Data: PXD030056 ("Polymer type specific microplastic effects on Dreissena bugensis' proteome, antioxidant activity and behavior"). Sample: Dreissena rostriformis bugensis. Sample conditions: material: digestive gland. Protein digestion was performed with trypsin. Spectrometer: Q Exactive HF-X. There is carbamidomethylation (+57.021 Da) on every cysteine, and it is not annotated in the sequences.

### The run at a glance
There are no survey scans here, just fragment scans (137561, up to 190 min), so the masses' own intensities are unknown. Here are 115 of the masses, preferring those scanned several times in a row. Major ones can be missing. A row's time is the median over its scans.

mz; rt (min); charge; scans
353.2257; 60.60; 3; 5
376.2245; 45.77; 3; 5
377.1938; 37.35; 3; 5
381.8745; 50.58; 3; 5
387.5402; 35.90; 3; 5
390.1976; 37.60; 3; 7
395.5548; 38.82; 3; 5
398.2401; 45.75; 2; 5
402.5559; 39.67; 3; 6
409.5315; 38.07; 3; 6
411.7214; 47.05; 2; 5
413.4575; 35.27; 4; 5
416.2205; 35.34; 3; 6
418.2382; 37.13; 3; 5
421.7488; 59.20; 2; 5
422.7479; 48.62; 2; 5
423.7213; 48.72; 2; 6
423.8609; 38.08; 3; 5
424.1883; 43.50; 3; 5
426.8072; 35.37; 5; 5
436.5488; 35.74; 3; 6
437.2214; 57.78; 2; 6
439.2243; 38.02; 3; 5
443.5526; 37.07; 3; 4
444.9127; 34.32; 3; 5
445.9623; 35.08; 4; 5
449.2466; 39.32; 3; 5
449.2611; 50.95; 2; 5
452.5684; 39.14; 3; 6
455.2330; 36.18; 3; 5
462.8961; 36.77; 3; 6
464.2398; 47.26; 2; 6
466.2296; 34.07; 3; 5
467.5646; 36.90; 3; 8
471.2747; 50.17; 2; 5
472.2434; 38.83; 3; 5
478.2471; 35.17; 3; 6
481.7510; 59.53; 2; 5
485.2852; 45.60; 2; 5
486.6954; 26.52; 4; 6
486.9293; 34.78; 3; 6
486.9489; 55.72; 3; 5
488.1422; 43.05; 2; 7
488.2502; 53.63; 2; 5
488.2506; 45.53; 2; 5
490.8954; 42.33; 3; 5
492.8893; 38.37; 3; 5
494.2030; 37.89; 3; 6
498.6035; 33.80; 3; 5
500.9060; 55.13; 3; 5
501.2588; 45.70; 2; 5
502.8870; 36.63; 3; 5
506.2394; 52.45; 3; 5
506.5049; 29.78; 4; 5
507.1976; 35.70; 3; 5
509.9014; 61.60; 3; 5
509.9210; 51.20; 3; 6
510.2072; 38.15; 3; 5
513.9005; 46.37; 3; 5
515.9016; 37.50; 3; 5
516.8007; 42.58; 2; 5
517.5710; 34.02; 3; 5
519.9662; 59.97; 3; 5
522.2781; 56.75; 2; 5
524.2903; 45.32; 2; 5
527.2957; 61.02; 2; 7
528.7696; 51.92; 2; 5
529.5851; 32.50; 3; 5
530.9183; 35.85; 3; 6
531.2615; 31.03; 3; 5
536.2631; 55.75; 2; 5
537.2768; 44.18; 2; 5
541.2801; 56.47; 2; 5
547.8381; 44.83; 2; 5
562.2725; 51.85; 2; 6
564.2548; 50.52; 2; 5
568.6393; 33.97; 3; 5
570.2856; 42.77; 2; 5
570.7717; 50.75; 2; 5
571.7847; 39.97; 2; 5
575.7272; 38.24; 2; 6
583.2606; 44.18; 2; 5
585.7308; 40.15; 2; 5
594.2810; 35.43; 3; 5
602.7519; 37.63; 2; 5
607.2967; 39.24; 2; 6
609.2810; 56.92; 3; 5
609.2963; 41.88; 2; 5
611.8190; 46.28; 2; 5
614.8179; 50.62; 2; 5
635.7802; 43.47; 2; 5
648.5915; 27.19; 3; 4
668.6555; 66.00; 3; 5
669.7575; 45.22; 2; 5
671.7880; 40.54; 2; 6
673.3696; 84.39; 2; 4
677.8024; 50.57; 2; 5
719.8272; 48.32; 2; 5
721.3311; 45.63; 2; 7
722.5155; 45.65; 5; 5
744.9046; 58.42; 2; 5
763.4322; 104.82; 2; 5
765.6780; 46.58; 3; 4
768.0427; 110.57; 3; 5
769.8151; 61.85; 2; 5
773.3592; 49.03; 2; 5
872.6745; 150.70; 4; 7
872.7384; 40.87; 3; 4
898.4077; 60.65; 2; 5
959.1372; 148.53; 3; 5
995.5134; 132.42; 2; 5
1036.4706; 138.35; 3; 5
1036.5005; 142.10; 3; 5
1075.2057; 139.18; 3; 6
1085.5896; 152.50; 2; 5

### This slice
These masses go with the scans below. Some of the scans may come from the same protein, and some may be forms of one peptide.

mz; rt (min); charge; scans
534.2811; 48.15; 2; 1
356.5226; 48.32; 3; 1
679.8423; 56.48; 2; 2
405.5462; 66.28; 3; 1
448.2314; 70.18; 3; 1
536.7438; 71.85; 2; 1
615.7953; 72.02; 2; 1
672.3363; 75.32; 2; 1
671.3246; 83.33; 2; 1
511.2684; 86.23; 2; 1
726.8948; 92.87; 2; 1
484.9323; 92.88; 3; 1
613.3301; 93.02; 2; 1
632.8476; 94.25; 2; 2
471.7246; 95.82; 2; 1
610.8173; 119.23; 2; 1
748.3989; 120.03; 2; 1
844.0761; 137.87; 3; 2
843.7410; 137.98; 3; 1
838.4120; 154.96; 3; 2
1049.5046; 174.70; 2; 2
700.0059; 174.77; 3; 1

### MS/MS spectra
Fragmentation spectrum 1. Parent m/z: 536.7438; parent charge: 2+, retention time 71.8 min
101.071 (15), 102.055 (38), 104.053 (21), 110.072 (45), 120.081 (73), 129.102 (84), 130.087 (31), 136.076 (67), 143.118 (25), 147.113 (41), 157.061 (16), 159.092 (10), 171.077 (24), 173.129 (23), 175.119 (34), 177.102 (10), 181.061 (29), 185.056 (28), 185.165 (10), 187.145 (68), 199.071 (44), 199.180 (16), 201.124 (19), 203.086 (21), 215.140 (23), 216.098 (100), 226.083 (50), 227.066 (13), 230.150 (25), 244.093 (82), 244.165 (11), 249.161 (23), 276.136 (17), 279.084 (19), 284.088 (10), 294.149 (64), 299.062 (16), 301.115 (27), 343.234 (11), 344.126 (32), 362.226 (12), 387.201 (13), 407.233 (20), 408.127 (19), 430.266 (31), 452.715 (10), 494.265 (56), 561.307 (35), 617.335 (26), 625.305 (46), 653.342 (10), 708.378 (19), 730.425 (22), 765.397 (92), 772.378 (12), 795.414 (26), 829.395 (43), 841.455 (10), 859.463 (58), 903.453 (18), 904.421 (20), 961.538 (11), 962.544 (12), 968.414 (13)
Best hit: NEGFMSLM[+15.9949]K - 99%
Source protein: ADP/ATP translocase (DPMN_023716, A0A9D4RBM8, Dreissena polymorpha)
Identified fragments: 147.11 [y1]; 294.15 [y2]; 407.23 [y3]; 494.27 [y4]; 625.31 [y5]; 772.38 [y6]; 829.40 [y7]; 244.09 [b2]; 301.12 [b3]; 129.10 [y1-H2O]; 130.09 [y1-NH3]; 230.15 [y2-CH4SO]; 276.14 [y2-H2O]; 343.23 [y3-CH4SO]; 430.27 [y4-CH4SO]; 561.31 [y5-CH4SO]; 708.38 [y6-CH4SO]; 765.40 [y7-CH4SO]; 226.08 [b2-H2O]; 227.07 [b2-NH3]; 284.09 [b3-NH3]; 216.10 [a2]; 102.06 [immonium E]; 104.05 [immonium M]; 120.08 [immonium F]

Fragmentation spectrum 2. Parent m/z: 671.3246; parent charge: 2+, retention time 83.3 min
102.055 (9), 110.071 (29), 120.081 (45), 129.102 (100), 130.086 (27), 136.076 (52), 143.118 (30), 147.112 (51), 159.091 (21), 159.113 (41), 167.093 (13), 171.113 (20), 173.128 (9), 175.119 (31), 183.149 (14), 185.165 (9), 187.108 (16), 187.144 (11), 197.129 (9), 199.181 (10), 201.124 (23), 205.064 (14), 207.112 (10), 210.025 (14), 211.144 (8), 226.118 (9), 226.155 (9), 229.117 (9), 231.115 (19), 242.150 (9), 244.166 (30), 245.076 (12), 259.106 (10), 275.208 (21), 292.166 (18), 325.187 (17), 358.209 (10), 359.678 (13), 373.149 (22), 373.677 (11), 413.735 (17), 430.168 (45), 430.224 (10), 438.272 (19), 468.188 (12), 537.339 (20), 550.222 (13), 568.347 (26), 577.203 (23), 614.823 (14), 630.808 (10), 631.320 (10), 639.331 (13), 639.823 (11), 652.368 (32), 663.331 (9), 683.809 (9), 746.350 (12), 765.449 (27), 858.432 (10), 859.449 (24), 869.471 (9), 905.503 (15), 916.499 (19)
Best hit: [-17.0265]-QFNGM[+15.9949]IDVYKK - 90%
Source protein: ADP/ATP translocase (DPMN_023716, A0A9D4RBM8, Dreissena polymorpha)
Identified fragments: 147.11 [y1]; 275.21 [y2]; 438.27 [y3]; 537.34 [y4]; 652.37 [y5]; 765.45 [y6]; 259.11 [b2]; 373.15 [b3]; 430.17 [b4]; 577.20 [b5]; 129.10 [y1-H2O]; 130.09 [y1-NH3]; 905.50 [y8-CH4SO]; 231.12 [a2]; 639.33 [precursor-CH4SO++]; 120.08 [immonium F]; 136.08 [immonium Y]

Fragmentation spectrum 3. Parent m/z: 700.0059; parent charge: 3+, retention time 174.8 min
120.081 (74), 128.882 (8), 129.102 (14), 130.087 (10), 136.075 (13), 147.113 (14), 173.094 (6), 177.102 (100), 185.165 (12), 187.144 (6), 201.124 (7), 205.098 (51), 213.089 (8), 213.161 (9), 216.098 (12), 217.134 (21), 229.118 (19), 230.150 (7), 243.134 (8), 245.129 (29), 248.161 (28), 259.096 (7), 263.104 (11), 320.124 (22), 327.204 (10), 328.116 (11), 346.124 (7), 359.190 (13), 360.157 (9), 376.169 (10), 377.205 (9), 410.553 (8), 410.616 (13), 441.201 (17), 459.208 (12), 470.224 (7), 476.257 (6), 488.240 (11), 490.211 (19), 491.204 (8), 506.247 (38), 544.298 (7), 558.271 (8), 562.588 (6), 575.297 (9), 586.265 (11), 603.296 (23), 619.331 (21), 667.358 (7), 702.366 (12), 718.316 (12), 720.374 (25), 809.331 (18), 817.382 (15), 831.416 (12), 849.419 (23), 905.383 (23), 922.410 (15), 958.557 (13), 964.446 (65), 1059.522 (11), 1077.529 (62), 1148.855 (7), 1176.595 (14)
Best hit: GFDPFMNLVIDETIEETK - 99%
Source protein: Sm protein G (DPMN_118225, A0A9D4GJS8, Dreissena polymorpha)
Identified fragments: 147.11 [y1]; 248.16 [y2]; 377.21 [y3]; 506.25 [y4]; 619.33 [y5]; 720.37 [y6]; 849.42 [y7]; 964.45 [y8]; 1077.53 [y9]; 1176.60 [y10]; 702.37 [y12++]; 205.10 [b2]; 320.12 [b3]; 809.33 [b7]; 922.41 [b8]; 129.10 [y1-H2O]; 130.09 [y1-NH3]; 230.15 [y2-H2O]; 359.19 [y3-H2O]; 488.24 [y4-H2O]; 831.42 [y7-H2O]; 1059.52 [y9-H2O]; 905.38 [b8-NH3]; 177.10 [a2]; 185.17 [LV-CO internal]; 201.12 [ID-CO internal]; 213.09 [DP internal]; 213.16 [LV internal]; 217.13 [PF-CO internal]; 229.12 [ID internal]; 243.13 [IE internal]; 245.13 [PF internal]; 263.10 [FD internal]; 327.20 [NLV internal]; 328.12 [DET-H2O internal]; 346.12 [DET internal]; 360.16 [FDP internal]; 376.17 [PFM internal]; 459.21 [IDET internal]; 490.21 [PFMN internal]; 603.30 [PFMNL internal]; 120.08 [immonium F]

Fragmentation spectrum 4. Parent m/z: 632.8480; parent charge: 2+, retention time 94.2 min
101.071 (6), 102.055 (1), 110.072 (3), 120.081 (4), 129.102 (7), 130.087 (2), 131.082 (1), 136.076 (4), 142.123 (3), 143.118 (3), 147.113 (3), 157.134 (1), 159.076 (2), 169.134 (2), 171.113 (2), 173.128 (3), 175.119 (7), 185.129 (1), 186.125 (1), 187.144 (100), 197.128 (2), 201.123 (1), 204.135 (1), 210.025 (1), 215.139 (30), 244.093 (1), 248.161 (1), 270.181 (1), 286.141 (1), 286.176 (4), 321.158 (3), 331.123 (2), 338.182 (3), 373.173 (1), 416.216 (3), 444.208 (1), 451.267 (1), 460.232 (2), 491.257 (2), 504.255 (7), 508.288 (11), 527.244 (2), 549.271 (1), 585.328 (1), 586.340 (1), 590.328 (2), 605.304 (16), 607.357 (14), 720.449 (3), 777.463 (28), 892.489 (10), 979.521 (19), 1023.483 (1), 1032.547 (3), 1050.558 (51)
Best hit: TIASDGIVGLYR - 99%
Source protein: ADP/ATP translocase (DPMN_023716, A0A9D4RBM8, Dreissena polymorpha)
Identified fragments: 175.12 [y1]; 338.18 [y2]; 451.27 [y3]; 508.29 [y4]; 607.36 [y5]; 777.46 [y7]; 892.49 [y8]; 979.52 [y9]; 1050.56 [y10]; 215.14 [b2]; 286.18 [b3]; 321.16 [y2-NH3]; 491.26 [y4-NH3]; 590.33 [y5-NH3]; 1032.55 [y10-H2O]; 197.13 [b2-H2O]; 527.24 [b6-H2O]; 187.14 [a2]; 131.08 [AS-CO internal]; 143.12 [GI-CO internal]; 157.13 [IA-CO internal]; 159.08 [AS internal]; 171.11 [GI internal]; 185.13 [IA internal]; 270.18 [GIV internal]; 286.14 [DGI internal]; 331.12 [ASDG internal]; 373.17 [SDGI internal]; 136.08 [immonium Y]

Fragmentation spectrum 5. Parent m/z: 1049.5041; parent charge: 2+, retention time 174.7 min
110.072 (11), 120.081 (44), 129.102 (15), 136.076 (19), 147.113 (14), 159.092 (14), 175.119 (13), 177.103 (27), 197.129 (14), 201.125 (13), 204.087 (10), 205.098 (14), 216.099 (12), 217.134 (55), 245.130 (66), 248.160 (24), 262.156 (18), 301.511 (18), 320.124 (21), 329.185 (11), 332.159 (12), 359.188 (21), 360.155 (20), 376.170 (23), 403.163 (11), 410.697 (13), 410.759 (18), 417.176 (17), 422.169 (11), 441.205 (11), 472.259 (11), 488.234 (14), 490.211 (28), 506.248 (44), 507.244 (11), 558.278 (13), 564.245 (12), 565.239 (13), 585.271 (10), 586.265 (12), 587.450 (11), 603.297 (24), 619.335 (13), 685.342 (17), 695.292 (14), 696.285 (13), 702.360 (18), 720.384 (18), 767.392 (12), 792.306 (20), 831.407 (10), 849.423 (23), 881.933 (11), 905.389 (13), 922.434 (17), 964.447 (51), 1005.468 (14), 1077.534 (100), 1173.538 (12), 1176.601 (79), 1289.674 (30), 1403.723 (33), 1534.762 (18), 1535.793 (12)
The same neutral mass as scan 3, in a different charge state and at about the same time. Shared peaks include scan 3's y4, y5, y6, y7, y8, y9, y10 and y12++.
Best hit: GFDPFMNLVIDETIEETK - 99%
Source protein: Sm protein G (DPMN_118225, A0A9D4GJS8, Dreissena polymorpha)
Identified fragments: 147.11 [y1]; 248.16 [y2]; 506.25 [y4]; 619.34 [y5]; 720.38 [y6]; 849.42 [y7]; 964.45 [y8]; 1077.53 [y9]; 1176.60 [y10]; 1289.67 [y11]; 1403.72 [y12]; 702.36 [y12++]; 1534.76 [y13]; 205.10 [b2]; 320.12 [b3]; 417.18 [b4]; 564.25 [b5]; 695.29 [b6]; 129.10 [y1-H2O]; 359.19 [y3-H2O]; 488.23 [y4-H2O]; 831.41 [y7-H2O]; 792.31 [b7-NH3]; 905.39 [b8-NH3]; 177.10 [a2]; 217.13 [PF-CO internal]; 245.13 [PF internal]; 360.16 [FDP internal]; 376.17 [PFM internal]; 490.21 [PFMN internal]; 603.30 [PFMNL internal]; 120.08 [immonium F]

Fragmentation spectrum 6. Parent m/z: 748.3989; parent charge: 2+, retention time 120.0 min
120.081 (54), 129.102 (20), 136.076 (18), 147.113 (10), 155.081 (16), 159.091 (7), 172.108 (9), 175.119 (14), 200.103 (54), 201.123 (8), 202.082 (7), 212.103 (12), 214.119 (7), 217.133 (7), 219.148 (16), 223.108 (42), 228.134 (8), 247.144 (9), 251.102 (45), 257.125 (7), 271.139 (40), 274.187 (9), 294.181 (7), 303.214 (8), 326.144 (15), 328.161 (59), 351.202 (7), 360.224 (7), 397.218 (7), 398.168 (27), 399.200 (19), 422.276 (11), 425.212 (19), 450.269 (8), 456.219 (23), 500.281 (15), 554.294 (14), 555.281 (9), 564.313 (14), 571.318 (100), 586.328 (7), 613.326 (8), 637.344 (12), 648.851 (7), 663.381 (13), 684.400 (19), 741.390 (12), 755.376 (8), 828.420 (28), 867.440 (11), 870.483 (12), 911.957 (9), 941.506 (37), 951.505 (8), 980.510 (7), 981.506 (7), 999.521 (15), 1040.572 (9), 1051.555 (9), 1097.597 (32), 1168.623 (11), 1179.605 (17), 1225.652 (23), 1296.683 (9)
Best hit: [+43.0058]-GVAGAGVLSGFDKFK - 90%
Source protein: ADP/ATP translocase (DPMN_023716, A0A9D4RBM8, Dreissena polymorpha)
Identified fragments: 147.11 [y1]; 294.18 [y2]; 422.28 [y3]; 741.39 [y6]; 828.42 [y7]; 941.51 [y8]; 1040.57 [y9]; 1097.60 [y10]; 1168.62 [y11]; 1225.65 [y12]; 613.33 [y12++]; 1296.68 [y13]; 648.85 [y13++]; 200.10 [b2]; 271.14 [b3]; 328.16 [b4]; 399.20 [b5]; 456.22 [b6]; 555.28 [b7]; 129.10 [y1-H2O]; 172.11 [a2]; 201.12 [LS internal]; 228.13 [VAG internal]; 257.13 [AGAG internal]; 120.08 [immonium F]

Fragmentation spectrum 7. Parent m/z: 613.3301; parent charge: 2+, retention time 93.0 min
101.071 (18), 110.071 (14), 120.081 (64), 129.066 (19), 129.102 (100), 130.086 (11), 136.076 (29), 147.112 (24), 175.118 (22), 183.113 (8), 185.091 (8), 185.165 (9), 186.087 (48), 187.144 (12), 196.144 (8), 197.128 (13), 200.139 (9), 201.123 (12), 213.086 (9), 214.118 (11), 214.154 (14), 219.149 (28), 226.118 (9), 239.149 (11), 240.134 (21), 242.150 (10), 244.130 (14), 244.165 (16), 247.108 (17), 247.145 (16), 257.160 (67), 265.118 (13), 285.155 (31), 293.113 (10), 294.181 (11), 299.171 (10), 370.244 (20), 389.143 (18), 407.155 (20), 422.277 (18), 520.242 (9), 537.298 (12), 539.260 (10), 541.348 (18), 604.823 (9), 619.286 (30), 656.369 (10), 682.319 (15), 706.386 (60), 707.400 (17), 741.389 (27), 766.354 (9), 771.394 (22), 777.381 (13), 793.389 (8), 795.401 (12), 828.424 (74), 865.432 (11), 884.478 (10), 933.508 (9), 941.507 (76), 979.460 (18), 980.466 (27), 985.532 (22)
Relative to scan 6, the neutral mass is about 270.14 Da lighter. Recurring here: that scan's y1, y2, y3, y6, y7 and y8. Shifted by that mass: that scan's b5 to 129.07 (b2 here), b6 to 186.09 (b3 here).
Best hit: GAGVLSGFDKFK - 99%
Source protein: ADP/ATP translocase (DPMN_023716, A0A9D4RBM8, Dreissena polymorpha)
Identified fragments: 147.11 [y1]; 294.18 [y2]; 422.28 [y3]; 537.30 [y4]; 741.39 [y6]; 828.42 [y7]; 941.51 [y8]; 129.07 [b2]; 186.09 [b3]; 285.16 [b4]; 129.10 [y1-H2O]; 130.09 [y1-NH3]; 101.07 [a2]; 257.16 [a4]; 604.82 [precursor-NH3++]; 407.16 [SGFD internal]; 120.08 [immonium F]

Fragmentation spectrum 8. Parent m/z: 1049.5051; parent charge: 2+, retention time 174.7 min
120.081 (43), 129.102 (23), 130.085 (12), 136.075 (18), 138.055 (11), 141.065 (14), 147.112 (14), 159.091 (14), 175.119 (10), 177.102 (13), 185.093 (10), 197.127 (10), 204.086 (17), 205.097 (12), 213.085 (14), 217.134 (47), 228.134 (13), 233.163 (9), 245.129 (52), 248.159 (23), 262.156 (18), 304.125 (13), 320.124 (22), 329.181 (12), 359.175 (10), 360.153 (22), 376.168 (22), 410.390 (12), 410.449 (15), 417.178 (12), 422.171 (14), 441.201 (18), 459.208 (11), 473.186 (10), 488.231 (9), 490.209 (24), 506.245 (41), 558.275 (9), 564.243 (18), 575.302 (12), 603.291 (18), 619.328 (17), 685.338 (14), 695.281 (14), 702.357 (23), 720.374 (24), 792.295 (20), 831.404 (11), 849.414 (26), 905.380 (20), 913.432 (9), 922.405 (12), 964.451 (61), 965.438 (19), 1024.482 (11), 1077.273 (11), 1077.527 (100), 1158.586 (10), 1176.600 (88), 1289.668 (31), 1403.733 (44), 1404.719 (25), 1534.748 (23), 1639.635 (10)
Same neutral mass as scan 3, in a different charge state and at about the same time. Shared peaks include that scan's y4, y5, y6, y7, y8, y9, y10 and y12++.
Best hit: GFDPFMNLVIDETIEETK - 99%
Source protein: Sm protein G (DPMN_118225, A0A9D4GJS8, Dreissena polymorpha)
Identified fragments: 147.11 [y1]; 248.16 [y2]; 506.25 [y4]; 619.33 [y5]; 720.37 [y6]; 849.41 [y7]; 964.45 [y8]; 1077.53 [y9]; 1176.60 [y10]; 1289.67 [y11]; 1403.73 [y12]; 702.36 [y12++]; 1534.75 [y13]; 205.10 [b2]; 320.12 [b3]; 417.18 [b4]; 564.24 [b5]; 695.28 [b6]; 922.41 [b8]; 129.10 [y1-H2O]; 130.09 [y1-NH3]; 488.23 [y4-H2O]; 831.40 [y7-H2O]; 1158.59 [y10-H2O]; 792.30 [b7-NH3]; 905.38 [b8-NH3]; 177.10 [a2]; 185.09 [DP-CO internal]; 213.09 [DP internal]; 217.13 [PF-CO internal]; 228.13 [NL internal]; 245.13 [PF internal]; 359.18 [MNL internal]; 360.15 [FDP internal]; 376.17 [PFM internal]; 459.21 [IDET internal]; 490.21 [PFMN internal]; 603.29 [PFMNL internal]; 120.08 [immonium F]

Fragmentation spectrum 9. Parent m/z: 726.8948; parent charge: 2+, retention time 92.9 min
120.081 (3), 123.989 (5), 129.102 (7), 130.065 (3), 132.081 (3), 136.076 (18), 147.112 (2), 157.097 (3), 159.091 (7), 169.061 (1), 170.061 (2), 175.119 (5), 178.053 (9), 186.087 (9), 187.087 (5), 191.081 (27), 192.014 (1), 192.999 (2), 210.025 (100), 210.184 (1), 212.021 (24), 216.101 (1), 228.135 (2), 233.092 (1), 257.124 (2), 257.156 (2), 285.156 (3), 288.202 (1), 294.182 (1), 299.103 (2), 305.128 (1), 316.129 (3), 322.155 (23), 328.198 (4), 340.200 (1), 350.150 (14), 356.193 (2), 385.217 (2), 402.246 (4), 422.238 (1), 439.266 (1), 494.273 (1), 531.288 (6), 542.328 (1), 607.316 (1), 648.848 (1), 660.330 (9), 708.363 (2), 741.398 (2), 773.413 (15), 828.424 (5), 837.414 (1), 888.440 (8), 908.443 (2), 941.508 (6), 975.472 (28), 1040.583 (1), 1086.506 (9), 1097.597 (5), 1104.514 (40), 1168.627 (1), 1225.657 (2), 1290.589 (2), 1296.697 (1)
Against scan 6, the neutral mass is about 43.01 Da lighter. Recurring here: that scan's y7, y8, y9, y10, y11, y12, y13 and y13++. Shifted by that mass: scan 6's b2 to 157.10, b3 to 228.14, b4 to 285.16, b5 to 356.19.
Best hit: GVAGAGVLSGFDKFK - 90%
Source protein: ADP/ATP translocase (DPMN_023716, A0A9D4RBM8, Dreissena polymorpha)
Identified fragments: 147.11 [y1]; 294.18 [y2]; 741.40 [y6]; 828.42 [y7]; 941.51 [y8]; 1040.58 [y9]; 1097.60 [y10]; 1168.63 [y11]; 1225.66 [y12]; 1296.70 [y13]; 648.85 [y13++]; 157.10 [b2]; 228.14 [b3]; 285.16 [b4]; 356.19 [b5]; 494.27 [b7-H2O]; 129.10 [a2]; 328.20 [a5]; 120.08 [immonium F]

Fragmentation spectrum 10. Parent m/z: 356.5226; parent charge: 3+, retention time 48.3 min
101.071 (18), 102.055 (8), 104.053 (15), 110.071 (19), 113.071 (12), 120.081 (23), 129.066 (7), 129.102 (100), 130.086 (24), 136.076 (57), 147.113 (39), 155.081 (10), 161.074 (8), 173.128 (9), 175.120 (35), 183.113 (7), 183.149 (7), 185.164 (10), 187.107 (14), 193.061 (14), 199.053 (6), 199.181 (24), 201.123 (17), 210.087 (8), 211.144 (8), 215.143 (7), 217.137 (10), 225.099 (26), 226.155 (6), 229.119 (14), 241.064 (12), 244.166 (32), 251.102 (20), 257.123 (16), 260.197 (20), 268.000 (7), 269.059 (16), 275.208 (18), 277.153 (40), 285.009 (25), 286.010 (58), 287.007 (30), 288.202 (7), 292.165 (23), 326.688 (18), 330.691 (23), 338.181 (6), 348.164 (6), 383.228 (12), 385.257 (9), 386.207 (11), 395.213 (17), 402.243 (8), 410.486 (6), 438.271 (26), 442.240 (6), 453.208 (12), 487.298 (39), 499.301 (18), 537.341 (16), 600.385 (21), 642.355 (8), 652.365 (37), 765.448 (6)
Against scan 2, this peptide measures about 274.09 Da lighter. The peaks in common include that scan's y1, y2, y3, y4, y5 and y6.
Best hit: NGMIDVYKK - 99%
Source protein: ADP/ATP translocase (DPMN_023716, A0A9D4RBM8, Dreissena polymorpha)
Identified fragments: 147.11 [y1]; 275.21 [y2]; 438.27 [y3]; 537.34 [y4]; 652.37 [y5]; 326.69 [y5++]; 765.45 [y6]; 383.23 [y6++]; 129.10 [y1-H2O]; 130.09 [y1-NH3]; 104.05 [immonium M]; 136.08 [immonium Y]

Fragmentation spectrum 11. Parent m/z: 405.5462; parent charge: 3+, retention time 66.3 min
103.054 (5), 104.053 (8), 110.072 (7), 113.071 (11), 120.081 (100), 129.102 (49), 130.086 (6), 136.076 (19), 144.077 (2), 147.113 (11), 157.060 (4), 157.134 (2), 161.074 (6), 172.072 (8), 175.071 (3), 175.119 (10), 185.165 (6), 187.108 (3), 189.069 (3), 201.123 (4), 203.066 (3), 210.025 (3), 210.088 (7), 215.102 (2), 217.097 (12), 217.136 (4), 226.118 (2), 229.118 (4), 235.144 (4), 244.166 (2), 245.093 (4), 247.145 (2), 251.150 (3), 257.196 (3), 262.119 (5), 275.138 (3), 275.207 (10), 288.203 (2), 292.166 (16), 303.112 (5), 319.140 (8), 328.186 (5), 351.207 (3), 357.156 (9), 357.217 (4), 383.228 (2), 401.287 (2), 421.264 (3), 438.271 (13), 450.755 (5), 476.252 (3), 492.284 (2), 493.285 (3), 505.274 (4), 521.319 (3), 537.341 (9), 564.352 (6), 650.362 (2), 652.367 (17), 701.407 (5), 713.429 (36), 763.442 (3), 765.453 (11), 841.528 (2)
Against scan 10, this peptide measures about 147.07 Da heavier. The peaks in common include scan 10's y1, y2, y3, y4, y5, y6 and y6++.
Best hit: FNGMIDVYKK - 99%
Source protein: ADP/ATP translocase (DPMN_023716, A0A9D4RBM8, Dreissena polymorpha)
Identified fragments: 147.11 [y1]; 275.21 [y2]; 438.27 [y3]; 537.34 [y4]; 652.37 [y5]; 765.45 [y6]; 383.23 [y6++]; 262.12 [b2]; 319.14 [b3]; 129.10 [y1-H2O]; 130.09 [y1-NH3]; 257.20 [y2-H2O]; 245.09 [b2-NH3]; 144.08 [NG-CO internal]; 161.07 [GM-CO internal]; 172.07 [NG internal]; 187.11 [DV-CO internal]; 189.07 [GM internal]; 201.12 [ID-CO internal]; 215.10 [DV internal]; 229.12 [ID internal]; 292.17 [YK internal]; 303.11 [NGM internal]; 328.19 [IDV internal]; 104.05 [immonium M]; 120.08 [immonium F]; 136.08 [immonium Y]

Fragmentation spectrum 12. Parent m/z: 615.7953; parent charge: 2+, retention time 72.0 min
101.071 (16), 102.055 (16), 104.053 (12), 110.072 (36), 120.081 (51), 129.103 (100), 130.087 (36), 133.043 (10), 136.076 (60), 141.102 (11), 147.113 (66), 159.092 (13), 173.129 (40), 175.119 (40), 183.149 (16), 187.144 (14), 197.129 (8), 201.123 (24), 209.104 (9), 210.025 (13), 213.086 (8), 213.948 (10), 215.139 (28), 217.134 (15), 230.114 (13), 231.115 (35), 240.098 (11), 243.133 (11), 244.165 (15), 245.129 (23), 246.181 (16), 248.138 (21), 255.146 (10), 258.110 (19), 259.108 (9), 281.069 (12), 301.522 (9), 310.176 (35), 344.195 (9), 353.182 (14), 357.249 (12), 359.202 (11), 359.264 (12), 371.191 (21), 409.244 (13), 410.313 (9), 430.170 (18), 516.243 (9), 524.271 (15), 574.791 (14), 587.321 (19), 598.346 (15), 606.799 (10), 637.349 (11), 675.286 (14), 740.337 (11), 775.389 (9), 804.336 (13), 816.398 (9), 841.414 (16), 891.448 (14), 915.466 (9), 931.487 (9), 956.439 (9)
Best hit: QFNGM[+15.9949]IDVYK - 99%
Source protein: ADP/ATP translocase (DPMN_023716, A0A9D4RBM8, Dreissena polymorpha)
Identified fragments: 147.11 [y1]; 310.18 [y2]; 409.24 [y3]; 524.27 [y4]; 637.35 [y5]; 841.41 [y7]; 129.10 [y1-H2O]; 130.09 [y1-NH3]; 259.11 [b2-NH3]; 430.17 [b4-NH3]; 804.34 [b7-H2O]; 101.07 [a1]; 248.14 [a2]; 104.05 [immonium M]; 120.08 [immonium F]; 136.08 [immonium Y]

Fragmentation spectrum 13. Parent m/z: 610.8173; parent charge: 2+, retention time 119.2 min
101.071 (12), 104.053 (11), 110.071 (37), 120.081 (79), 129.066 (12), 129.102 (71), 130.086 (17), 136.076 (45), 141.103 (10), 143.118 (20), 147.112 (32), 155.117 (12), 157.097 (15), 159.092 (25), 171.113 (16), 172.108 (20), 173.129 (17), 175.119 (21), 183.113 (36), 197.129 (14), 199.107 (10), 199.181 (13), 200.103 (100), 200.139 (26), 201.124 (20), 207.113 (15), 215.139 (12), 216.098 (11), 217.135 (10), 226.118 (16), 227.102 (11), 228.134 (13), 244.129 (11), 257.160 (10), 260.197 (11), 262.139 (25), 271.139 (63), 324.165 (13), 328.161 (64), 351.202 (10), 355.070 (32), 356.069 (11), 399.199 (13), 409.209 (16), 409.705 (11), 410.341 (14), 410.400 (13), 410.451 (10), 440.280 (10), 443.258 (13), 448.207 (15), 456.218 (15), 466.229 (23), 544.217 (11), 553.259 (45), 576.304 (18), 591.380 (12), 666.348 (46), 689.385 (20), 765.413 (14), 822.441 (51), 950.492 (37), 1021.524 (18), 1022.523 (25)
Against scan 6, the neutral mass is about 275.16 Da lighter. The peaks in common include that scan's b2, b3, b4, b5, b6 and y1. Shifted by that mass: that scan's y6 to 466.23 (y4 here), y7 to 553.26 (y5 here), y8 to 666.35 (y6 here), y9 to 765.41 (y7 here), y10 to 822.44 (y8 here).
Best hit: [+43.0058]-GVAGAGVLSGFDK - 90%
Source protein: ADP/ATP translocase (DPMN_023716, A0A9D4RBM8, Dreissena polymorpha)
Identified fragments: 147.11 [y1]; 262.14 [y2]; 409.21 [y3]; 466.23 [y4]; 553.26 [y5]; 666.35 [y6]; 765.41 [y7]; 822.44 [y8]; 950.49 [y10]; 1021.52 [y11]; 200.10 [b2]; 271.14 [b3]; 328.16 [b4]; 399.20 [b5]; 456.22 [b6]; 129.10 [y1-H2O]; 130.09 [y1-NH3]; 244.13 [y2-H2O]; 172.11 [a2]; 101.07 [AG-CO internal]; 129.07 [AG internal]; 143.12 [VA-CO internal]; 157.10 [GV internal]; 171.11 [VA internal]; 173.13 [LS-CO internal]; 183.11 [LS-H2O internal]; 201.12 [LS internal]; 228.13 [VAG internal]; 120.08 [immonium F]

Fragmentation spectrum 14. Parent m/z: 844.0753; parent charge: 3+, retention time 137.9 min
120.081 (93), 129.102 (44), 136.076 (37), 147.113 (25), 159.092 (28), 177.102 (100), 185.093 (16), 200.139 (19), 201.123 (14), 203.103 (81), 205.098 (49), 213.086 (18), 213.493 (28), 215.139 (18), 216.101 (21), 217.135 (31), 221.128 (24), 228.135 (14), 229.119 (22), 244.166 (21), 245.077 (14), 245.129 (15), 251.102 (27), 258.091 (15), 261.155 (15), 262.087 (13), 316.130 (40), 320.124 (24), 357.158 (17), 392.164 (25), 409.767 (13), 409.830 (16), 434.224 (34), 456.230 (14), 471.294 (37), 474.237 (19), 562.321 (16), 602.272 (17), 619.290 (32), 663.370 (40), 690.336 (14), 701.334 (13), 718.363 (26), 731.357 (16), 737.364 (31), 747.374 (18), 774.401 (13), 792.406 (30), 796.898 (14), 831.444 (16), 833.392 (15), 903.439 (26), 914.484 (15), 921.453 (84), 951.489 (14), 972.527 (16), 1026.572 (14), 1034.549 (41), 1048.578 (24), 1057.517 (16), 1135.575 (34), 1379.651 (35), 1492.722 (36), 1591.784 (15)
Best hit: GFDPFM[+15.9949]NLVIDETIEETKTGEK via the M+1 peak - 80% / GFDP[+15.9949]FMNLVIDETIEETKTGEK via the M+1 peak - 10% / GFDPFM[+15.9949]N[+0.9840]LVIDETIEETKTGEK - 5%
Source protein: Sm protein G (DPMN_118225, A0A9D4GJS8, Dreissena polymorpha)
Identified fragments (top candidate): 147.11 [y1]; 434.22 [y4]; 562.32 [y5]; 663.37 [y6]; 792.41 [y7]; 921.45 [y8]; 1034.55 [y9]; 1135.58 [y10]; 1379.65 [y12]; 690.34 [y12++]; 1492.72 [y13]; 1591.78 [y14]; 737.36 [y19+++]; 205.10 [b2]; 320.12 [b3]; 129.10 [y1-H2O]; 774.40 [y7-H2O]; 903.44 [y8-H2O]; 177.10 [a2]; 185.09 [DP-CO internal]; 200.14 [NL-CO internal]; 201.12 [ID-CO internal]; 213.09 [DP internal]; 215.14 [TI internal]; 217.14 [PF-CO internal]; 228.14 [NL internal]; 229.12 [ID internal]; 245.08 [DE internal]; 245.13 [PF internal]; 262.09 [M[+15.9949]N internal]; 392.16 [PFM[+15.9949] internal]; 474.24 [M[+15.9949]NLV internal]; 619.29 [PFM[+15.9949]NL internal]; 718.36 [PFM[+15.9949]NLV internal]; 120.08 [immonium F]

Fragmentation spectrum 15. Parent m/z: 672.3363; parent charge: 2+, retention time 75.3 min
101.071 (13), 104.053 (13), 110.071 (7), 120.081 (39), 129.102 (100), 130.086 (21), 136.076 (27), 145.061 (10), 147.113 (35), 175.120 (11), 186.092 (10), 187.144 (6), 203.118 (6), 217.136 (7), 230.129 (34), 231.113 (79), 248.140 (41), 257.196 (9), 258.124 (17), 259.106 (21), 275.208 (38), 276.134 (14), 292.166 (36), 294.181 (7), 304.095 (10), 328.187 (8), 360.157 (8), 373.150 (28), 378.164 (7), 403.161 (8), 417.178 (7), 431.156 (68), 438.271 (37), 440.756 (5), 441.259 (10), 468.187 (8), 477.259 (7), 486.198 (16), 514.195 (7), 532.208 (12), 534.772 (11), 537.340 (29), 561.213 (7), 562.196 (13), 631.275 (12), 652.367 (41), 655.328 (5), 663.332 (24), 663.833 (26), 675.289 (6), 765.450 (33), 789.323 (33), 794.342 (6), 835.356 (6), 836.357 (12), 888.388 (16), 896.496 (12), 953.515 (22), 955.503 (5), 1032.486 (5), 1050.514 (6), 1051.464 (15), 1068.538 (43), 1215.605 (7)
Compared with scan 11, this peptide measures about 129.04 Da heavier. Shared peaks include scan 11's y1, y2, y3, y4, y5 and y6.
Best hit: QFN[+0.9840]GMIDVYKK - 99%
Source protein: ADP/ATP translocase (DPMN_023716, A0A9D4RBM8, Dreissena polymorpha)
Identified fragments: 147.11 [y1]; 275.21 [y2]; 438.27 [y3]; 537.34 [y4]; 652.37 [y5]; 765.45 [y6]; 896.50 [y7]; 953.52 [y8]; 477.26 [y8++]; 1068.54 [y9]; 534.77 [y9++]; 1215.61 [y10]; 276.13 [b2]; 129.10 [y1-H2O]; 130.09 [y1-NH3]; 257.20 [y2-H2O]; 258.12 [b2-H2O]; 259.11 [b2-NH3]; 373.15 [b3-H2O]; 431.16 [b4-NH3]; 561.21 [b5-H2O]; 562.20 [b5-NH3]; 789.32 [b7-H2O]; 888.39 [b8-H2O]; 1051.46 [b9-H2O]; 101.07 [a1]; 248.14 [a2]; 663.33 [precursor-H2O++]; 292.17 [YK internal]; 304.10 [N[+0.9840]GM internal]; 328.19 [IDV internal]; 360.16 [MID internal]; 378.16 [DVY internal]; 417.18 [N[+0.9840]GMI internal]; 104.05 [immonium M]; 120.08 [immonium F]; 136.08 [immonium Y]; 663.83 [precursor-H2O++ isotope]

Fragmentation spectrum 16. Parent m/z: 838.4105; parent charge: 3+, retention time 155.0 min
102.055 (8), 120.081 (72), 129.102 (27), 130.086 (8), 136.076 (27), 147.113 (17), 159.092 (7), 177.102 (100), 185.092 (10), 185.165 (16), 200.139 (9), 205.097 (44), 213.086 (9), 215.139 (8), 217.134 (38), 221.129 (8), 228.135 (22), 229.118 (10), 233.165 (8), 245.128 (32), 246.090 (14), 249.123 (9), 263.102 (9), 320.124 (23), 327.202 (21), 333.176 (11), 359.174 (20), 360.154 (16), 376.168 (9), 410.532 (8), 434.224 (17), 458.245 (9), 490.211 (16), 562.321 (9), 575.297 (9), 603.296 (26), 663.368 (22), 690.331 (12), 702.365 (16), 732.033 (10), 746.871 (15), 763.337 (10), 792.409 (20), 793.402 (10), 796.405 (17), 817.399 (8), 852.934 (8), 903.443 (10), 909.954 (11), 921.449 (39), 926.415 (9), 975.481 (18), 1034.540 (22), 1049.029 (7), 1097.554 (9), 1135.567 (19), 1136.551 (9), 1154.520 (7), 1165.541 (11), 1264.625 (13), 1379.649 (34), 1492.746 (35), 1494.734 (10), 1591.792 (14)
Against scan 3, the neutral mass is about 415.21 Da heavier. Recurring here: scan 3's b2, b3 and y1. Moved by the same mass: scan 3's y2 to 663.37 (y6 here), y3 to 792.41 (y7 here), y4 to 921.45 (y8 here), y5 to 1034.54 (y9 here), y6 to 1135.57 (y10 here).
Best hit: GFDPFMNLVIDETIEETKTGEK - 99%
Source protein: Sm protein G (DPMN_118225, A0A9D4GJS8, Dreissena polymorpha)
Identified fragments: 147.11 [y1]; 333.18 [y3]; 434.22 [y4]; 562.32 [y5]; 663.37 [y6]; 792.41 [y7]; 921.45 [y8]; 1034.54 [y9]; 1135.57 [y10]; 1264.63 [y11]; 1379.65 [y12]; 690.33 [y12++]; 1492.75 [y13]; 746.87 [y13++]; 1591.79 [y14]; 796.41 [y14++]; 975.48 [y17++]; 1049.03 [y18++]; 1097.55 [y19++]; 732.03 [y19+++]; 205.10 [b2]; 320.12 [b3]; 129.10 [y1-H2O]; 130.09 [y1-NH3]; 903.44 [y8-H2O]; 177.10 [a2]; 185.09 [DP-CO internal]; 200.14 [NL-CO internal]; 213.09 [DP internal]; 215.14 [TI internal]; 217.13 [PF-CO internal]; 228.14 [NL internal]; 229.12 [ID internal]; 245.13 [PF internal]; 246.09 [MN internal]; 263.10 [FD internal]; 327.20 [NLV internal]; 359.17 [MNL internal]; 360.15 [FDP internal]; 376.17 [PFM internal]; 458.25 [MNLV internal]; 490.21 [PFMN internal]; 603.30 [PFMNL internal]; 702.37 [PFMNLV internal]; 102.06 [immonium E]; 120.08 [immonium F]

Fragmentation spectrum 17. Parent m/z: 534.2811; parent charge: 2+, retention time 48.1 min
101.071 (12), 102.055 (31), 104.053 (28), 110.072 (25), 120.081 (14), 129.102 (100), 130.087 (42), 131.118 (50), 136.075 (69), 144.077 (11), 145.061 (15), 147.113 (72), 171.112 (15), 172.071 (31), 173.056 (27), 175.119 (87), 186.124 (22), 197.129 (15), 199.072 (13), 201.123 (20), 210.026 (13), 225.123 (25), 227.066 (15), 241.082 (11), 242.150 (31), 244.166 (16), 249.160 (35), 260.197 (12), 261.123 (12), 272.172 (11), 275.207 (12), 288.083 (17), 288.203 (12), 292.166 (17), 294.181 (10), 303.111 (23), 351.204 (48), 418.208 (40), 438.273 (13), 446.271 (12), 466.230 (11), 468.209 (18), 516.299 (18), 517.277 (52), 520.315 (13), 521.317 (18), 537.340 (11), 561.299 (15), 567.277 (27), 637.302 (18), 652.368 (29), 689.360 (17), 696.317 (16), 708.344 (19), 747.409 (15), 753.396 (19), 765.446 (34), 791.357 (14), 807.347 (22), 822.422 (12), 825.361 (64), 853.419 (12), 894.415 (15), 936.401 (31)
The same neutral mass as scan 10, in a different charge state and at about the same time. Shared peaks include scan 10's y1, y2, y3, y4, y5 and y6.
Best hit: NGMIDVYKK - 99%
Source protein: ADP/ATP translocase (DPMN_023716, A0A9D4RBM8, Dreissena polymorpha)
Identified fragments: 147.11 [y1]; 275.21 [y2]; 438.27 [y3]; 537.34 [y4]; 652.37 [y5]; 765.45 [y6]; 172.07 [b2]; 303.11 [b3]; 129.10 [y1-H2O]; 130.09 [y1-NH3]; 520.32 [y4-NH3]; 144.08 [a2]; 104.05 [immonium M]; 136.08 [immonium Y]

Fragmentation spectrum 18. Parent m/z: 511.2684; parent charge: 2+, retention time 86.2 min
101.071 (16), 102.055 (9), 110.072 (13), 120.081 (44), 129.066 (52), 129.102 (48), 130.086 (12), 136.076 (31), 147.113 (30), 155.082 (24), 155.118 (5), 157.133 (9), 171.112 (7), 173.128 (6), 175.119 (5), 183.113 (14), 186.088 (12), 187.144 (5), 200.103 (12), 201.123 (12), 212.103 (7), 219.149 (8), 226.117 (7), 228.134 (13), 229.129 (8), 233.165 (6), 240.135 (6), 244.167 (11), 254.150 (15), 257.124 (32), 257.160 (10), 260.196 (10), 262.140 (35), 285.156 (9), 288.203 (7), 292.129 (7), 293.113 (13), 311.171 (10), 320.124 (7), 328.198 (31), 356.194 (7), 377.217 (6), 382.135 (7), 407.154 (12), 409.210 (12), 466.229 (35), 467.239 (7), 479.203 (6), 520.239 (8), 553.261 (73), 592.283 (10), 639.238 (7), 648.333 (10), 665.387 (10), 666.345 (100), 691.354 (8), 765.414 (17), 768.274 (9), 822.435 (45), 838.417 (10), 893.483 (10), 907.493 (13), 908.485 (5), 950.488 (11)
Compared with scan 13, the neutral mass is about 199.10 Da lighter. The peaks in common include scan 13's y2, y3, y4, y5, y6, y7, y8 and y10. Moved by the same mass: scan 13's b4 to 129.07 (b2 here), b5 to 200.10 (b3 here), b6 to 257.12 (b4 here).
Best hit: AGAGVLSGFDK - 99%
Source protein: ADP/ATP translocase (DPMN_023716, A0A9D4RBM8, Dreissena polymorpha)
Identified fragments: 147.11 [y1]; 262.14 [y2]; 409.21 [y3]; 466.23 [y4]; 553.26 [y5]; 666.35 [y6]; 765.41 [y7]; 822.44 [y8]; 950.49 [y10]; 129.07 [b2]; 200.10 [b3]; 257.12 [b4]; 356.19 [b5]; 129.10 [y1-H2O]; 130.09 [y1-NH3]; 648.33 [y6-H2O]; 467.24 [y10-NH3++]; 101.07 [a2]; 229.13 [a4]; 328.20 [a5]; 173.13 [LS-CO internal]; 183.11 [LS-H2O internal]; 186.09 [GAG internal]; 201.12 [LS internal]; 228.13 [AGV internal]; 285.16 [GAGV internal]; 292.13 [SGF internal]; 320.12 [GFD internal]; 407.15 [SGFD internal]; 120.08 [immonium F]

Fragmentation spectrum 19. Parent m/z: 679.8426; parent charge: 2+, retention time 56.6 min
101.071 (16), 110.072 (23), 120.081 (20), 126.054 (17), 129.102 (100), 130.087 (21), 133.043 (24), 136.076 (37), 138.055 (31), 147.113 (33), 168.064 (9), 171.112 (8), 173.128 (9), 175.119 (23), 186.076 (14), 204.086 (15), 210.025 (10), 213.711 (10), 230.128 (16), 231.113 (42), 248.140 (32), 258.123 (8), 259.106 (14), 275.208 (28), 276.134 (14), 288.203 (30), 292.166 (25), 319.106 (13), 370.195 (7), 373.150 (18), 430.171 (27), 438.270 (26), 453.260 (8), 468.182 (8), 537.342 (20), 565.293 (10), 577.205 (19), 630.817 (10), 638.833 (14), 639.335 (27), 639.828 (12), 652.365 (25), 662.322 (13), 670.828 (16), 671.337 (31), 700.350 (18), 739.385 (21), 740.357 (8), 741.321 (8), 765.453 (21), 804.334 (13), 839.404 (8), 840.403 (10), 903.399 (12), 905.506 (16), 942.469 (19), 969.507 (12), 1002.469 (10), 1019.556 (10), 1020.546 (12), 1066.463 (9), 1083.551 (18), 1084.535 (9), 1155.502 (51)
Against scan 2, this peptide measures about 17.04 Da heavier. Recurring here: that scan's y1, y2, y3, y4, y5 and y6. Moved by the same mass: scan 2's b2 to 276.13.
Best hit: QFNGM[+15.9949]IDVYKK - 99%
Source protein: ADP/ATP translocase (DPMN_023716, A0A9D4RBM8, Dreissena polymorpha)
Identified fragments: 147.11 [y1]; 275.21 [y2]; 438.27 [y3]; 537.34 [y4]; 652.37 [y5]; 765.45 [y6]; 969.51 [y8]; 1083.55 [y9]; 276.13 [b2]; 129.10 [y1-H2O]; 130.09 [y1-NH3]; 905.51 [y8-CH4SO]; 1019.56 [y9-CH4SO]; 258.12 [b2-H2O]; 259.11 [b2-NH3]; 373.15 [b3-NH3]; 430.17 [b4-NH3]; 577.21 [b5-NH3]; 804.33 [b7-H2O]; 903.40 [b8-H2O]; 1066.46 [b9-H2O]; 101.07 [a1]; 248.14 [a2]; 292.17 [YK internal]; 319.11 [NGM[+15.9949] internal]; 120.08 [immonium F]; 136.08 [immonium Y]

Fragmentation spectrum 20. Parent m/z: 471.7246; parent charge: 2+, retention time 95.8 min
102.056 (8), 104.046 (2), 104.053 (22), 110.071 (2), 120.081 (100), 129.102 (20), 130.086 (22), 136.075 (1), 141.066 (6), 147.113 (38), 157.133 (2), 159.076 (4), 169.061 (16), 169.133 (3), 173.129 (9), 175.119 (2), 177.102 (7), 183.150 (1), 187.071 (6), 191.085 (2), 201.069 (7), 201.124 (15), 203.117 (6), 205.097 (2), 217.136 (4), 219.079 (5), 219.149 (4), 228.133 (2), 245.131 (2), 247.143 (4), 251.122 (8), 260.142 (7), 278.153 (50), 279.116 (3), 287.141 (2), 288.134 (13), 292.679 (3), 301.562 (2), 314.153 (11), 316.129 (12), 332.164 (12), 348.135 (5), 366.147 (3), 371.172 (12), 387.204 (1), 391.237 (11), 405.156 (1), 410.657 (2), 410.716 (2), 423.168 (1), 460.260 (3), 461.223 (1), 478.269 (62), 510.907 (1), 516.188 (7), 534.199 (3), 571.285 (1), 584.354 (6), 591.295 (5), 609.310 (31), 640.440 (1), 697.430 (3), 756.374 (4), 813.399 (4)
Best hit: EGFMSLMK - 99%
Source protein: ADP/ATP translocase (DPMN_023716, A0A9D4RBM8, Dreissena polymorpha)
Identified fragments: 147.11 [y1]; 278.15 [y2]; 391.24 [y3]; 478.27 [y4]; 609.31 [y5]; 756.37 [y6]; 813.40 [y7]; 187.07 [b2]; 129.10 [y1-H2O]; 130.09 [y1-NH3]; 260.14 [y2-H2O]; 460.26 [y4-H2O]; 591.30 [y5-H2O]; 169.06 [b2-H2O]; 316.13 [b3-H2O]; 534.20 [b5-H2O]; 102.06 [a1]; 159.08 [a2]; 173.13 [SL-CO internal]; 177.10 [GF-CO internal]; 191.09 [MS-CO internal]; 201.07 [MS-H2O internal]; 201.12 [SL internal]; 205.10 [GF internal]; 217.14 [LM-CO internal]; 219.08 [MS internal]; 245.13 [LM internal]; 251.12 [FM-CO internal]; 279.12 [FM internal]; 314.15 [MSL-H2O internal]; 332.16 [MSL internal]; 348.14 [FMS-H2O internal]; 366.15 [FMS internal]; 423.17 [GFMS internal]; 104.05 [immonium M]; 120.08 [immonium F]

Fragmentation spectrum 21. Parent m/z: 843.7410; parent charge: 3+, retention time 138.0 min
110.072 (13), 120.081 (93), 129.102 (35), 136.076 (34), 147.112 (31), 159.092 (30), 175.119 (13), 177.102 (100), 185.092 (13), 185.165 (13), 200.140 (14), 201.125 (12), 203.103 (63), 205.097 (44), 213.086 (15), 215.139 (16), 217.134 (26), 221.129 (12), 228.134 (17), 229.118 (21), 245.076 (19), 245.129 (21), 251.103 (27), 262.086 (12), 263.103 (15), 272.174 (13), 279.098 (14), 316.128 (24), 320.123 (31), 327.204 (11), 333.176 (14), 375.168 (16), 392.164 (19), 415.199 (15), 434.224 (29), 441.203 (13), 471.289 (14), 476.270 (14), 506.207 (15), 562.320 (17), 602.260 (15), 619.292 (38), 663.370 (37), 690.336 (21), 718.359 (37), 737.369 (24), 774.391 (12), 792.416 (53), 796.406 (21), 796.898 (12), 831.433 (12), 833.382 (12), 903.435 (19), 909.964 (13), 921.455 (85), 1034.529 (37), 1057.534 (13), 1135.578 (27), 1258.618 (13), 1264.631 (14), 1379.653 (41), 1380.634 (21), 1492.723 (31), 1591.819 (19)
Relative to scan 16, this peptide measures about 15.99 Da heavier. The peaks in common include that scan's y9, y10, y11, y12, y12++, y13, y14 and y14++. Moved by the same mass, divided by the ion's charge: that scan's y19+++ to 737.37.
Best hit: GFDPFM[+15.9949]NLVIDETIEETKTGEK - 99%
Source protein: Sm protein G (DPMN_118225, A0A9D4GJS8, Dreissena polymorpha)
Identified fragments: 147.11 [y1]; 333.18 [y3]; 434.22 [y4]; 562.32 [y5]; 663.37 [y6]; 792.42 [y7]; 921.46 [y8]; 1034.53 [y9]; 1135.58 [y10]; 1264.63 [y11]; 1379.65 [y12]; 690.34 [y12++]; 1492.72 [y13]; 1591.82 [y14]; 796.41 [y14++]; 909.96 [y16++]; 737.37 [y19+++]; 205.10 [b2]; 320.12 [b3]; 129.10 [y1-H2O]; 774.39 [y7-H2O]; 903.44 [y8-H2O]; 177.10 [a2]; 185.09 [DP-CO internal]; 200.14 [NL-CO internal]; 201.13 [ID-CO internal]; 213.09 [DP internal]; 215.14 [TI internal]; 217.13 [PF-CO internal]; 228.13 [NL internal]; 229.12 [ID internal]; 245.08 [DE internal]; 245.13 [PF internal]; 262.09 [M[+15.9949]N internal]; 263.10 [FD internal]; 327.20 [NLV internal]; 375.17 [M[+15.9949]NL internal]; 392.16 [PFM[+15.9949] internal]; 506.21 [PFM[+15.9949]N internal]; 619.29 [PFM[+15.9949]NL internal]; 718.36 [PFM[+15.9949]NLV internal]; 120.08 [immonium F]

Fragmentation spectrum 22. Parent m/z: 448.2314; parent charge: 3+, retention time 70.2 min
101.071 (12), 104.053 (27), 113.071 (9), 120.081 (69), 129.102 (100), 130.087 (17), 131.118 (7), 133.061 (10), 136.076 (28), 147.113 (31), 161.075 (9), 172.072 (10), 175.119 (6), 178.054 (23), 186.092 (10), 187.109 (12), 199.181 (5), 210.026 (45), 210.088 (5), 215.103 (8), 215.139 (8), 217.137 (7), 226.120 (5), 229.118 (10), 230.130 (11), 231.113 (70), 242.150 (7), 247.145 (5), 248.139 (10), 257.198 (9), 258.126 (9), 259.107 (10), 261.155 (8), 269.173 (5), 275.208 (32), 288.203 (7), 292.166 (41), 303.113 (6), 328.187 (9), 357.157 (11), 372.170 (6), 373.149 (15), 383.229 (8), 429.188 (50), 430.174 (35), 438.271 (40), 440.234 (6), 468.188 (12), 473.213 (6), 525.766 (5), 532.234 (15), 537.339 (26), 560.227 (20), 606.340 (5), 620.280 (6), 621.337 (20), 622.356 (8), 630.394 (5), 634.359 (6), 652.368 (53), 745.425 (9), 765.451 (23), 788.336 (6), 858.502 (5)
Compared with scan 15, this peptide measures about 0.99 Da lighter. The peaks in common include that scan's y1, y2, y3, y4, y5 and y6.
Best hit: QFNGMIDVYKK - 99%
Source protein: ADP/ATP translocase (DPMN_023716, A0A9D4RBM8, Dreissena polymorpha)
Identified fragments: 147.11 [y1]; 275.21 [y2]; 438.27 [y3]; 537.34 [y4]; 269.17 [y4++]; 652.37 [y5]; 765.45 [y6]; 383.23 [y6++]; 129.10 [y1-H2O]; 130.09 [y1-NH3]; 257.20 [y2-H2O]; 634.36 [y5-H2O]; 440.23 [y7-NH3++]; 525.77 [y9-NH3++]; 258.13 [b2-H2O]; 259.11 [b2-NH3]; 372.17 [b3-H2O]; 373.15 [b3-NH3]; 429.19 [b4-H2O]; 430.17 [b4-NH3]; 560.23 [b5-H2O]; 788.34 [b7-H2O]; 101.07 [a1]; 248.14 [a2]; 172.07 [NG internal]; 187.11 [DV-CO internal]; 215.10 [DV internal]; 229.12 [ID internal]; 292.17 [YK internal]; 303.11 [NGM internal]; 328.19 [IDV internal]; 104.05 [immonium M]; 120.08 [immonium F]; 136.08 [immonium Y]

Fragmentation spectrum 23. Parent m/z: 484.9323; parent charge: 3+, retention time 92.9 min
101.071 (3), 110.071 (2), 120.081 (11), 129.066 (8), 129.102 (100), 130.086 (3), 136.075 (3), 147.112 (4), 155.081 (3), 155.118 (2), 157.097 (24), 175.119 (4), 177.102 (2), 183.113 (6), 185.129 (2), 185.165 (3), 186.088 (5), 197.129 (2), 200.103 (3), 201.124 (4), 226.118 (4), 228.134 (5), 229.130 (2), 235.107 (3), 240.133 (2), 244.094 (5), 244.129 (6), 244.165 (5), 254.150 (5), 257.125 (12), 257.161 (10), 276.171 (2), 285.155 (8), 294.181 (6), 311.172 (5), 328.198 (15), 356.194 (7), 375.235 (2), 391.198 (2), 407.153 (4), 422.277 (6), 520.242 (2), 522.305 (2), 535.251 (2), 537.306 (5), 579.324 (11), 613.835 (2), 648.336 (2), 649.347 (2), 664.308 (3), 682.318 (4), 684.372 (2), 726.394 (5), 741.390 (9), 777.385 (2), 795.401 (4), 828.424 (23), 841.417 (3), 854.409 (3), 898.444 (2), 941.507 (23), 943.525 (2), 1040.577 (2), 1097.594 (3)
The same neutral mass as scan 9, at another charge and at about the same time. The peaks in common include that scan's b5, y1, y2, y6, y7, y8, y9 and y10.
Best hit: GVAGAGVLSGFDKFK - 99%
Source protein: ADP/ATP translocase (DPMN_023716, A0A9D4RBM8, Dreissena polymorpha)
Identified fragments: 147.11 [y1]; 294.18 [y2]; 422.28 [y3]; 537.31 [y4]; 684.37 [y5]; 741.39 [y6]; 828.42 [y7]; 941.51 [y8]; 1040.58 [y9]; 1097.59 [y10]; 157.10 [b2]; 228.13 [b3]; 285.16 [b4]; 356.19 [b5]; 130.09 [y1-NH3]; 276.17 [y2-H2O]; 129.10 [a2]; 257.16 [a4]; 328.20 [a5]; 183.11 [LS-H2O internal]; 186.09 [GAG internal]; 200.10 [AGA internal]; 201.12 [LS internal]; 244.13 [DK internal]; 257.13 [AGAG internal]; 391.20 [FDK internal]; 407.15 [SGFD internal]; 120.08 [immonium F]
Probable second peptide in the scan: AGDFGFSLR, charge 2, m/z 485.24; its peaks: 129.07 [b2]; 175.12 [y1]; 244.09 [b3]; 375.24 [y3]; 522.31 [y4]; 579.32 [y5]; 726.39 [y6]; 841.42 [y7]; 898.44 [y8]

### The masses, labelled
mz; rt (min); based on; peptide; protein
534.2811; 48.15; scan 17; NGMIDVYKK; ADP/ATP translocase (A0A9D4RBM8)
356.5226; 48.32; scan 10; NGMIDVYKK; ADP/ATP translocase (A0A9D4RBM8)
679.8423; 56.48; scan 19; QFNGM[+15.9949]IDVYKK; ADP/ATP translocase (A0A9D4RBM8)
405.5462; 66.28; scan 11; FNGMIDVYKK; ADP/ATP translocase (A0A9D4RBM8)
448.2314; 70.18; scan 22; QFNGMIDVYKK; ADP/ATP translocase (A0A9D4RBM8)
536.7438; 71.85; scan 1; NEGFMSLM[+15.9949]K; ADP/ATP translocase (A0A9D4RBM8)
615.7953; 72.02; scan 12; QFNGM[+15.9949]IDVYK; ADP/ATP translocase (A0A9D4RBM8)
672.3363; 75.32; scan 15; QFN[+0.9840]GMIDVYKK; ADP/ATP translocase (A0A9D4RBM8)
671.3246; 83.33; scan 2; [-17.0265]-QFNGM[+15.9949]IDVYKK; ADP/ATP translocase (A0A9D4RBM8)
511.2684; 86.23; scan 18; AGAGVLSGFDK; ADP/ATP translocase (A0A9D4RBM8)
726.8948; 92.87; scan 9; GVAGAGVLSGFDKFK; ADP/ATP translocase (A0A9D4RBM8)
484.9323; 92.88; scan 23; GVAGAGVLSGFDKFK; ADP/ATP translocase (A0A9D4RBM8)
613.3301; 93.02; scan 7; GAGVLSGFDKFK; ADP/ATP translocase (A0A9D4RBM8)
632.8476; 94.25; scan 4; TIASDGIVGLYR; ADP/ATP translocase (A0A9D4RBM8)
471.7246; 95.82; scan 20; EGFMSLMK; ADP/ATP translocase (A0A9D4RBM8)
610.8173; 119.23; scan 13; [+43.0058]-GVAGAGVLSGFDK; ADP/ATP translocase (A0A9D4RBM8)
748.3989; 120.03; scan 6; [+43.0058]-GVAGAGVLSGFDKFK; ADP/ATP translocase (A0A9D4RBM8)
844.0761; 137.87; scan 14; GFDPFM[+15.9949]NLVIDETIEETKTGEK via the M+1 peak (modification uncertain); Sm protein G (A0A9D4GJS8)
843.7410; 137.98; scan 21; GFDPFM[+15.9949]NLVIDETIEETKTGEK; Sm protein G (A0A9D4GJS8)
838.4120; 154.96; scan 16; GFDPFMNLVIDETIEETKTGEK; Sm protein G (A0A9D4GJS8)
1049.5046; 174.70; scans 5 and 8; GFDPFMNLVIDETIEETK; Sm protein G (A0A9D4GJS8)
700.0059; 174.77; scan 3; GFDPFMNLVIDETIEETK; Sm protein G (A0A9D4GJS8)

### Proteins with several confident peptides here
- Scans 1, 2, 4, 6, 7, 9, 10, 11, 12, 13, 15, 17, 18, 19, 20, 22 and 23: 11 peptides of ADP/ATP translocase (DPMN_023716, A0A9D4RBM8, Dreissena polymorpha). These scans cover residues 160-182, 267-275 and 284-298 of its 310 residues.
- Scans 3, 5, 8, 14, 16 and 21: 2 peptides of Sm protein G (DPMN_118225, A0A9D4GJS8, Dreissena polymorpha). These scans cover residues 18-39 of its 54 residues.